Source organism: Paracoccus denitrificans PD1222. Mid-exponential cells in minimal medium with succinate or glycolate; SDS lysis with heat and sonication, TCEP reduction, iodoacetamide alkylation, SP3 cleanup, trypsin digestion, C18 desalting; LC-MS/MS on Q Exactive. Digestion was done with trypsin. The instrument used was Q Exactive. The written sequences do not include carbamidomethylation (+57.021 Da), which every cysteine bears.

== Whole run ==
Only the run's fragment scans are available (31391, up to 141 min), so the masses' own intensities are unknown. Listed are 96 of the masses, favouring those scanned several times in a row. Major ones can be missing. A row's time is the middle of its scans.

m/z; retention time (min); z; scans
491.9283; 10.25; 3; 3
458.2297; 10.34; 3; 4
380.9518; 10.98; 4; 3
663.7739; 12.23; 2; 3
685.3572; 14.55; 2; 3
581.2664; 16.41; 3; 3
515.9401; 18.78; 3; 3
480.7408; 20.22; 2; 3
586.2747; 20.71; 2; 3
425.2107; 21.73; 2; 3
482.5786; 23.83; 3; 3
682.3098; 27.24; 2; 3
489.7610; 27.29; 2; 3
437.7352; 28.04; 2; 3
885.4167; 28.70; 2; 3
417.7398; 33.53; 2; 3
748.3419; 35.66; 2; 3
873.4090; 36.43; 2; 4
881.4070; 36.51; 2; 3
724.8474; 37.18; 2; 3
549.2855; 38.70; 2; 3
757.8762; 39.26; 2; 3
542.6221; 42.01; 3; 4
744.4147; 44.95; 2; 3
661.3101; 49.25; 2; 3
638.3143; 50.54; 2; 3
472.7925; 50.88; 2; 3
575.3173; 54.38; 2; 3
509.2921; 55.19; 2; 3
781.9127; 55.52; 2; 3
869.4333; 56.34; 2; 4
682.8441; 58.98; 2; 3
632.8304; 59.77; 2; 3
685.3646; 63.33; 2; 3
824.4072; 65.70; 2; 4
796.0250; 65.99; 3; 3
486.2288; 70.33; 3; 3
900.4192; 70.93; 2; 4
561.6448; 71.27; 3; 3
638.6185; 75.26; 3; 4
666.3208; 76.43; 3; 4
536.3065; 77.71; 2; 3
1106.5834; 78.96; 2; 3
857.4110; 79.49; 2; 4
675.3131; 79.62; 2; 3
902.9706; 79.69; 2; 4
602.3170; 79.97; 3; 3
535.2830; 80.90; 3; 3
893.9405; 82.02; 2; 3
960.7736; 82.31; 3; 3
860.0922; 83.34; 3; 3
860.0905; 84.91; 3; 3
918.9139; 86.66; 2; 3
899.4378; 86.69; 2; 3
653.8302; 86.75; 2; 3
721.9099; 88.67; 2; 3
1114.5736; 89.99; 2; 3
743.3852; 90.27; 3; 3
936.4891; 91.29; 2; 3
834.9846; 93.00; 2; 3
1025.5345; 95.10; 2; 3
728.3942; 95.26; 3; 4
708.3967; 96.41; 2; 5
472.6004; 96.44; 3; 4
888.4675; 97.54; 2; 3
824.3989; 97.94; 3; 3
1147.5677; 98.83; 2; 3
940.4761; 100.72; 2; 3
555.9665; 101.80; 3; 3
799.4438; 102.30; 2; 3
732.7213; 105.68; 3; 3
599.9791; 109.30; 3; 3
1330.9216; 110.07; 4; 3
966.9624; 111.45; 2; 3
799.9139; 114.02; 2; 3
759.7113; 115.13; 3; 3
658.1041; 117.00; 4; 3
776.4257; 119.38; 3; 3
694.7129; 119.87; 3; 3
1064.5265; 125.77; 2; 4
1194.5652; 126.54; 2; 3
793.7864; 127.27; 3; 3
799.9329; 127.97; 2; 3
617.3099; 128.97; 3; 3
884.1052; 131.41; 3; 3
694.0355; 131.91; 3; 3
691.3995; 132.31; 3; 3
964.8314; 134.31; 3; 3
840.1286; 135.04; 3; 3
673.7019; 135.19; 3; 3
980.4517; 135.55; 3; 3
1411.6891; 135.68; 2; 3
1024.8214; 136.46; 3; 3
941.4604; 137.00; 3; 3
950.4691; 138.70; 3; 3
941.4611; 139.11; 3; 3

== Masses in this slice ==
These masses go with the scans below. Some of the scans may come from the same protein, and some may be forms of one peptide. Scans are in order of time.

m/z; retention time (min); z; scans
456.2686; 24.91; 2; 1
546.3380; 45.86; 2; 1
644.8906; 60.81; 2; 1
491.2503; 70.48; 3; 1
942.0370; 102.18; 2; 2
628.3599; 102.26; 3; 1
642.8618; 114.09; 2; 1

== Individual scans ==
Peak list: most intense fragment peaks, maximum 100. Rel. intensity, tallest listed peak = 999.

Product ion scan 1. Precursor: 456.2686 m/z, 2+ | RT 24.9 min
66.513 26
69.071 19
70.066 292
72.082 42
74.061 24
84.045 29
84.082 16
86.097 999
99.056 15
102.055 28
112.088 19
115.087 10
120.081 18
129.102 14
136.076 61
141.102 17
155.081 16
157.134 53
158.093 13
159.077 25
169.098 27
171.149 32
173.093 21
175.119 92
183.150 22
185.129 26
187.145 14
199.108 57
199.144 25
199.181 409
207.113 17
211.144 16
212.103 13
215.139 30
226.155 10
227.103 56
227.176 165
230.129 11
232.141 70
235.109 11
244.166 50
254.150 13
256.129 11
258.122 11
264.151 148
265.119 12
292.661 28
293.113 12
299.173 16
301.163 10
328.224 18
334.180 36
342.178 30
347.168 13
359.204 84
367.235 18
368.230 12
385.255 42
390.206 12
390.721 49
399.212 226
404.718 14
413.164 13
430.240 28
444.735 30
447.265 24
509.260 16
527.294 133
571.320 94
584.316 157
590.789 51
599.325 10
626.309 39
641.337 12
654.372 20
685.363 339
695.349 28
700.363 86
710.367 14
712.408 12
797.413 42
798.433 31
Marked peaks:
- 175.119: y(1) +R
- 359.204: y(3) +PS
- 430.240: y(4) +A
- 527.294: y(5) +P
- 264.151: y(5) 2+
- 584.316: y(6) +G
- 292.661: y(6) 2+
- 685.363: y(7) +T
- 227.176: b(2) +LL
- 328.224: b(3) +T
- 158.093: y(1)-NH3
- 342.178: y(3)-NH3
- 207.113: y(4)-NH3 2+
- 334.180: y(7)-H2O 2+
- 390.721: y(8)-H2O 2+
- 367.235: b(4)-H2O
- 199.181: a(2)
- 447.265: p-H2O 2+
- 141.102: PA-CO internal
- 155.081: GP internal
- 159.077: TG internal
- 169.098: PA internal
- 187.145: LT-CO internal
- 215.139: LT internal
- 256.129: TGP internal
- 70.066: immonium P
- 74.061: immonium T
- 86.097: immonium L/I
- 112.088: immonium R-NH3
Putative peptide: LLTGPAPSR (very strong)
Protein: Putative NAD(P)H nitroreductase (Pden_2175, A1B423)

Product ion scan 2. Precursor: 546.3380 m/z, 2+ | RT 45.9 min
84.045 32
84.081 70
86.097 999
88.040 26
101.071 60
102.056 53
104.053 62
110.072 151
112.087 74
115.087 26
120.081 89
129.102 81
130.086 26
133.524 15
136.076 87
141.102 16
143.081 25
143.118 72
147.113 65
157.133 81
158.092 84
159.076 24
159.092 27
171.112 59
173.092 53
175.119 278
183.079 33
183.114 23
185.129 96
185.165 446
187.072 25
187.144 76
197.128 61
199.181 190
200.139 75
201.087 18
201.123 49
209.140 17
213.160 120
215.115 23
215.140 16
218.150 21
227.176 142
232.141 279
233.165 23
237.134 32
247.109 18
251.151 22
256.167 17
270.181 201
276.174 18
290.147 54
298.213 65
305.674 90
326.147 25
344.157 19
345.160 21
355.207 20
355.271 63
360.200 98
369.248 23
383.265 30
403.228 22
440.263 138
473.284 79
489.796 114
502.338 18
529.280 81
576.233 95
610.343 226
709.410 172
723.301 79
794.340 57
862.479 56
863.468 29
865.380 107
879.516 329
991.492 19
Marked peaks:
- 175.119: y(1) +R
- 360.200: y(3) +GQ
- 473.284: y(4) +I
- 610.343: y(5) +H
- 305.674: y(5) 2+
- 709.410: y(6) +V
- 355.207: y(6) 2+
- 879.516: y(8) +GL
- 440.263: y(8) 2+
- 489.796: y(9) 2+ +V
- 213.160: b(2) +IV
- 270.181: b(3) +G
- 383.265: b(4) +L
- 158.092: y(1)-NH3
- 185.165: a(2)
- 355.271: a(4)
- 143.118: GL-CO internal
- 171.112: GL internal
- 209.140: VH-CO internal
- 237.134: VH internal
- 251.151: HI internal
- 84.045: immonium Q-NH3
- 86.097: immonium L/I
- 101.071: immonium Q
- 110.072: immonium H
- 112.087: immonium R-NH3
Putative peptide: IVGLVHIGQR (very strong)
Protein: Putative NAD(P)H nitroreductase (Pden_2175, A1B423)
Probable second peptide in the scan: ILAAFGGGDDR (2+), giving b(2) 227.176, y(2) 290.147, b(3) 298.213, b(4) 369.248, y(6) 576.233, y(7) 723.301, y(8) 794.340, y(9) 865.380

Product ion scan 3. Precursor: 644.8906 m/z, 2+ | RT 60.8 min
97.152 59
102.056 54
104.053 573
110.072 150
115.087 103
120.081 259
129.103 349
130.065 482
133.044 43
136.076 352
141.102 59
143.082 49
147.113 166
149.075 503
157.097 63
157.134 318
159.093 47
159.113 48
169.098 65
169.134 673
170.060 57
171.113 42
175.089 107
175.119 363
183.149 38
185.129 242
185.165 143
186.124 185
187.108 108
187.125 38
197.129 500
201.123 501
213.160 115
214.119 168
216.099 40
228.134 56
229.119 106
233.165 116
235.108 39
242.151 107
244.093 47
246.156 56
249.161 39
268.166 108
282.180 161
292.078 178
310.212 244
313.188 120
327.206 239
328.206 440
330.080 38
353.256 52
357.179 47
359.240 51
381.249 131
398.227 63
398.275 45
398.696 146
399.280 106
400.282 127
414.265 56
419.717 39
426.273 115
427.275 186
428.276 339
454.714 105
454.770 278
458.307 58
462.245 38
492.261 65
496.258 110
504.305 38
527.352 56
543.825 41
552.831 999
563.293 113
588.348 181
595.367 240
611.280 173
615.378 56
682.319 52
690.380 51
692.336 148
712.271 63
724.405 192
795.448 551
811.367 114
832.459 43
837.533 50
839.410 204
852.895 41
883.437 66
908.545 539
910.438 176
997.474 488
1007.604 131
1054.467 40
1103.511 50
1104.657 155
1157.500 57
Marked peaks:
- 175.119: y(1) +R
- 246.156: y(2) +A
- 359.240: y(3) +L
- 458.307: y(4) +V
- 595.367: y(5) +H
- 724.405: y(6) +E
- 795.448: y(7) +A
- 398.227: y(7) 2+
- 908.545: y(8) +L
- 454.770: y(8) 2+
- 1007.604: y(9) +V
- 504.305: y(9) 2+
- 1104.657: y(10) +P
- 552.831: y(10) 2+
- 588.348: y(11) 2+ +A
- 185.129: b(2) +LA
- 282.180: b(3) +P
- 381.249: b(4) +V
- 543.825: y(10)-H2O 2+
- 157.134: a(2)
- 353.256: a(4)
- 268.166: APV internal
- 310.212: PVL internal
- 102.056: immonium E
- 110.072: immonium H
Putative peptide: LAPVLAEHVLAR (very strong)
Protein: Putative NAD(P)H nitroreductase (Pden_2175, A1B423)
Probable second peptide in the scan: MCSAFETWTR (2+), giving b(2) 292.078, y(3) 462.245, y(4) 563.293, y(5) 692.336, y(6) 839.410, y(7) 910.438, y(8) 997.474, y(9) 1157.500

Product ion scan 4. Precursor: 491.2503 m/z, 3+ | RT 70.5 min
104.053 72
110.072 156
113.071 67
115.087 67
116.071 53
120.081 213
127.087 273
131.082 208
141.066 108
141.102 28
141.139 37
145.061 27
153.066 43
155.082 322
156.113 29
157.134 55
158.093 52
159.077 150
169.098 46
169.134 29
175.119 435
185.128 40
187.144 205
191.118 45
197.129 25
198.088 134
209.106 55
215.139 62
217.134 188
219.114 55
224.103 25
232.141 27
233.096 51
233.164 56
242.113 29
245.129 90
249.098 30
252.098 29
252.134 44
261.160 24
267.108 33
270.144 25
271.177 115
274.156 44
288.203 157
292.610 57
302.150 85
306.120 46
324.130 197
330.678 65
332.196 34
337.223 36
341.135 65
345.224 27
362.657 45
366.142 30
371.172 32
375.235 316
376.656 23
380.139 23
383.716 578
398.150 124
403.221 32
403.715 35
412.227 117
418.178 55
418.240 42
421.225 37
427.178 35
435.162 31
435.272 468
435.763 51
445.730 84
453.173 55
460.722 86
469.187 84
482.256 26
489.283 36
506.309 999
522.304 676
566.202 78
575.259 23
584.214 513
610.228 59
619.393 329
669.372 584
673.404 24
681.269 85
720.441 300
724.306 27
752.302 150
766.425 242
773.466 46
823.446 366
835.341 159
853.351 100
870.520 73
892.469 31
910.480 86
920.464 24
Marked peaks:
- 175.119: y(1) +R
- 288.203: y(2) +L
- 435.272: y(3) +F
- 506.309: y(4) +A
- 619.393: y(5) +L
- 720.441: y(6) +T
- 398.150: b(3) +MEH
- 469.187: b(4) +A
- 584.214: b(5) +D
- 292.610: b(5) 2+
- 681.269: b(6) +P
- 341.135: b(6) 2+
- 752.302: b(7) +A
- 376.656: b(7) 2+
- 853.351: b(8) +T
- 427.178: b(8) 2+
- 158.093: y(1)-NH3
- 271.177: y(2)-NH3
- 489.283: y(4)-NH3
- 773.466: y(7)-H2O
- 870.520: y(8)-H2O
- 435.763: y(8)-H2O 2+
- 380.139: b(3)-H2O
- 566.202: b(5)-H2O
- 835.341: b(8)-H2O
- 418.178: b(8)-H2O 2+
- 233.096: a(2)
- 724.306: a(7)
- 141.102: PA-CO internal
- 157.134: LA-CO internal
- 169.098: PA internal
- 185.128: LA internal
- 187.144: TL-CO internal
- 191.118: AF-CO internal
- 197.129: TL-H2O internal
- 215.139: TL internal
- 219.114: AF internal
- 233.164: FL-CO internal
- 249.098: EH-H2O internal
- 252.134: PAT-H2O internal
- 261.160: FL internal
- 267.108: EH internal
- 270.144: PAT internal
- 324.130: HAD internal
- 332.196: LAF internal
- 453.173: EHAD internal
- 104.053: immonium M
- 110.072: immonium H
- 120.081: immonium F
Putative peptide: MEHADPATLAFLR (very strong)
Protein: Putative NAD(P)H nitroreductase (Pden_2175, A1B423)

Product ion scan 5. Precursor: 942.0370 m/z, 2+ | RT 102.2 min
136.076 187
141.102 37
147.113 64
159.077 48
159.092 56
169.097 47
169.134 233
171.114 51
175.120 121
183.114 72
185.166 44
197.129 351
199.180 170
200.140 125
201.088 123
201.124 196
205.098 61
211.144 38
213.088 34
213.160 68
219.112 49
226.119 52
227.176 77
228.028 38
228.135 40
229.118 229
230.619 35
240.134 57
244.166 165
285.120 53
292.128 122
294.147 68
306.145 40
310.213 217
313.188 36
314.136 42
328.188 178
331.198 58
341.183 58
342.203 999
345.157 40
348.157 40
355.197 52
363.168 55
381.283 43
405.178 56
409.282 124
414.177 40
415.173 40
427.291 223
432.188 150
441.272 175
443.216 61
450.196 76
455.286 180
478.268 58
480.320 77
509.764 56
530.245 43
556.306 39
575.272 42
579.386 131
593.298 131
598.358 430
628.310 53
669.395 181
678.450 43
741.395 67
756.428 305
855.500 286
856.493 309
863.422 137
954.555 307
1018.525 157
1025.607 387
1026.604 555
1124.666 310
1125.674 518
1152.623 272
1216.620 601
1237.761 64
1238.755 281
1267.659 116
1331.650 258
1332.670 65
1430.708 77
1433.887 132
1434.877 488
Marked peaks:
- 147.113: y(1) +K
- 244.166: y(2) +P
- 331.198: y(3) +S
- 598.358: y(6) +PVA
- 669.395: y(7) +A
- 756.428: y(8) +S
- 855.500: y(9) +V
- 954.555: y(10) +V
- 1025.607: y(11) +A
- 1124.666: y(12) +V
- 1237.761: y(13) +I
- 1433.887: y(15) +PV
- 159.077: b(2) +SA
- 306.145: b(3) +F
- 363.168: b(4) +G
- 450.196: b(5) +S
- 313.188: y(3)-H2O
- 345.157: b(4)-H2O
- 432.188: b(5)-H2O
- 628.310: b(7)-H2O
- 741.395: b(8)-H2O
- 292.128: FGS internal
- 310.213: PVI internal
- 341.183: GSPV internal
- 355.197: VSAP internal
- 409.282: PVIV internal
- 480.320: PVIVA internal
- 579.386: PVIVAV internal
Putative peptide: SAFGSPVIVAVVSAPVASPK (very strong)
Protein: Putative NAD(P)H nitroreductase (Pden_2175, A1B423)

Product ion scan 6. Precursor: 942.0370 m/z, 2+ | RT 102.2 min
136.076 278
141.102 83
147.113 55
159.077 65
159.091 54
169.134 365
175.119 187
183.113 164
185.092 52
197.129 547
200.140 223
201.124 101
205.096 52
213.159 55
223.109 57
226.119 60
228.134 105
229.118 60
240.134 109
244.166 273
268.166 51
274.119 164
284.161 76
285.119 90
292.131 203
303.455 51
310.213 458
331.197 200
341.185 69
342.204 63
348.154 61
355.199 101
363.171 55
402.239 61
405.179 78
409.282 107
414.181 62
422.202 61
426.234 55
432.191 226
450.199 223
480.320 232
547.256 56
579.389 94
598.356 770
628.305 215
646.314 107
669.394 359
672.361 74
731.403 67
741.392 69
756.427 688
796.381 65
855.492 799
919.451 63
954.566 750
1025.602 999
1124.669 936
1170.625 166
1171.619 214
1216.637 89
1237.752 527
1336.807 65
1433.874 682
Same precursor as scan 5 and at about the same time. Recurring here: scan 5's y(7), y(8), y(9), y(10), y(11), y(12), y(13) and y(15).
Marked peaks:
- 147.113: y(1) +K
- 244.166: y(2) +P
- 331.197: y(3) +S
- 402.239: y(4) +A
- 598.356: y(6) +PV
- 669.394: y(7) +A
- 756.427: y(8) +S
- 855.492: y(9) +V
- 954.566: y(10) +V
- 1025.602: y(11) +A
- 1124.669: y(12) +V
- 1237.752: y(13) +I
- 1336.807: y(14) +V
- 1433.874: y(15) +P
- 159.077: b(2) +SA
- 363.171: b(4) +FG
- 450.199: b(5) +S
- 547.256: b(6) +P
- 646.314: b(7) +V
- 432.191: b(5)-H2O
- 628.305: b(7)-H2O
- 741.392: b(8)-H2O
- 422.202: a(5)
- 169.134: PV-CO internal
- 185.092: SP internal
- 197.129: PV internal
- 205.096: FG internal
- 213.159: VI internal
- 268.166: APV internal
- 274.119: FGS-H2O internal
- 284.161: SPV internal
- 292.131: FGS internal
- 310.213: PVI internal
- 341.185: GSPV internal
- 355.199: VSAP internal
- 409.282: PVIV internal
- 480.320: PVIVA internal
- 579.389: PVIVAV internal
Putative peptide: SAFGSPVIVAVVSAPVASPK (very strong)
Protein: Putative NAD(P)H nitroreductase (Pden_2175, A1B423)

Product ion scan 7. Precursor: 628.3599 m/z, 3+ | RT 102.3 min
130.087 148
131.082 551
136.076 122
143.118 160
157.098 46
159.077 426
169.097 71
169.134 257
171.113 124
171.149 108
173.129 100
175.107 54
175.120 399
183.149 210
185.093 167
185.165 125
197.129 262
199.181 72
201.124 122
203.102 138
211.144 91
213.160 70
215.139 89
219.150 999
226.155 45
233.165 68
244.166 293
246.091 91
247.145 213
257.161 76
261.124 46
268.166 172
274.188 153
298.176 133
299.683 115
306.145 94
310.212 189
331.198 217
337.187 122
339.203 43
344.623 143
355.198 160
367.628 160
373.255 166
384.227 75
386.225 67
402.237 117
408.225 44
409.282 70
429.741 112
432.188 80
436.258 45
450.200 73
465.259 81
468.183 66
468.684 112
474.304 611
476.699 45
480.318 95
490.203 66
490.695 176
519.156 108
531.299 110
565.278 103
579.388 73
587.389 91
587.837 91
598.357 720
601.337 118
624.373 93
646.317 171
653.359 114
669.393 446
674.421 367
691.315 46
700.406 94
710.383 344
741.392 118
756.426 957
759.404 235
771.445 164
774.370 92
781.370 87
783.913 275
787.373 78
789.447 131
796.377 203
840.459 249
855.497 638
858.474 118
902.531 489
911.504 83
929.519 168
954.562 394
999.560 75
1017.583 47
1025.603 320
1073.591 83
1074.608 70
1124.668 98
The same neutral mass as scan 5, in a different charge state and at about the same time. Shared peaks include that scan's y(3), y(6), y(7), y(8), y(9), y(10), y(11) and y(12).
Marked peaks:
- 244.166: y(2) +PK
- 331.198: y(3) +S
- 402.237: y(4) +A
- 598.357: y(6) +PV
- 299.683: y(6) 2+
- 669.393: y(7) +A
- 756.426: y(8) +S
- 855.497: y(9) +V
- 954.562: y(10) +V
- 1025.603: y(11) +A
- 1124.668: y(12) +V
- 159.077: b(2) +SA
- 306.145: b(3) +F
- 450.200: b(5) +GS
- 646.317: b(7) +PV
- 759.404: b(8) +I
- 858.474: b(9) +V
- 929.519: b(10) +A
- 130.087: y(1)-NH3
- 226.155: y(2)-H2O
- 157.098: y(3)-H2O 2+
- 384.227: y(4)-H2O
- 432.188: b(5)-H2O
- 741.392: b(8)-H2O
- 840.459: b(9)-H2O
- 911.504: b(10)-H2O
- 131.082: a(2)
- 268.166: APV internal
- 310.212: PVI internal
- 339.203: APVA internal
- 355.198: VSAP internal
- 409.282: PVIV internal
- 480.318: PVIVA internal
- 579.388: PVIVAV internal
Putative peptide: SAFGSPVIVAVVSAPVASPK (very strong)
Protein: Putative NAD(P)H nitroreductase (Pden_2175, A1B423)

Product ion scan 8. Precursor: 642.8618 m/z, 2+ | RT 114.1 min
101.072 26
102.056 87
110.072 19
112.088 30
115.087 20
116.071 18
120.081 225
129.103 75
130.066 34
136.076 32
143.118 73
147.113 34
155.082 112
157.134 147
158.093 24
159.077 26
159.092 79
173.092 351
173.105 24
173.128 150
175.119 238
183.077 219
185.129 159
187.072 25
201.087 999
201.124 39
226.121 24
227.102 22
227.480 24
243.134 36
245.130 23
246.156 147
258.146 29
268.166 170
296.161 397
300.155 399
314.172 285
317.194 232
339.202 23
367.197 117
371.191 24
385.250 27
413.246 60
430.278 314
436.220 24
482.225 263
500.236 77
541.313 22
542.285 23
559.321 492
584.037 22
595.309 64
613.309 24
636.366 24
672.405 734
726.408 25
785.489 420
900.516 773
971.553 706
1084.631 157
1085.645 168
Marked peaks:
- 175.119: y(1) +R
- 246.156: y(2) +A
- 317.194: y(3) +A
- 430.278: y(4) +L
- 559.321: y(5) +E
- 672.405: y(6) +L
- 785.489: y(7) +L
- 900.516: y(8) +D
- 971.553: y(9) +A
- 1084.631: y(10) +L
- 201.087: b(2) +EA
- 314.172: b(3) +L
- 500.236: b(5) +AD
- 726.408: b(7) +LL
- 158.093: y(1)-NH3
- 541.313: y(5)-H2O
- 183.077: b(2)-H2O
- 296.161: b(3)-H2O
- 367.197: b(4)-H2O
- 482.225: b(5)-H2O
- 595.309: b(6)-H2O
- 102.056: a(1)
- 173.092: a(2)
- 157.134: AL-CO internal
- 159.077: AD-CO internal
- 185.129: AL internal
- 187.072: AD internal
- 243.134: LE internal
- 300.155: LAD internal
- 371.191: ALAD internal
- 112.088: immonium R-NH3
Putative peptide: EALADLLELAAR (very strong)
Protein: Putative NAD(P)H nitroreductase (Pden_2175, A1B423)

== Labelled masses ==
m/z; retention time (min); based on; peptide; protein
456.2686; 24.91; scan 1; LLTGPAPSR; Putative NAD(P)H nitroreductase (A1B423)
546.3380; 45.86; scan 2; IVGLVHIGQR; Putative NAD(P)H nitroreductase (A1B423)
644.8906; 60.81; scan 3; LAPVLAEHVLAR; Putative NAD(P)H nitroreductase (A1B423)
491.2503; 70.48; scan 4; MEHADPATLAFLR; Putative NAD(P)H nitroreductase (A1B423)
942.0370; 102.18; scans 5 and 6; SAFGSPVIVAVVSAPVASPK; Putative NAD(P)H nitroreductase (A1B423)
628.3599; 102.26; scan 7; SAFGSPVIVAVVSAPVASPK; Putative NAD(P)H nitroreductase (A1B423)
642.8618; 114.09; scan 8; EALADLLELAAR; Putative NAD(P)H nitroreductase (A1B423)

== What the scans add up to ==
- Scans 1, 2, 3, 4, 5, 6, 7 and 8: 6 peptides of Putative NAD(P)H nitroreductase (Pden_2175, A1B423). These scans cover residues 1-13, 22-42, 65-76, 88-107 and 160-169 of its 188 residues.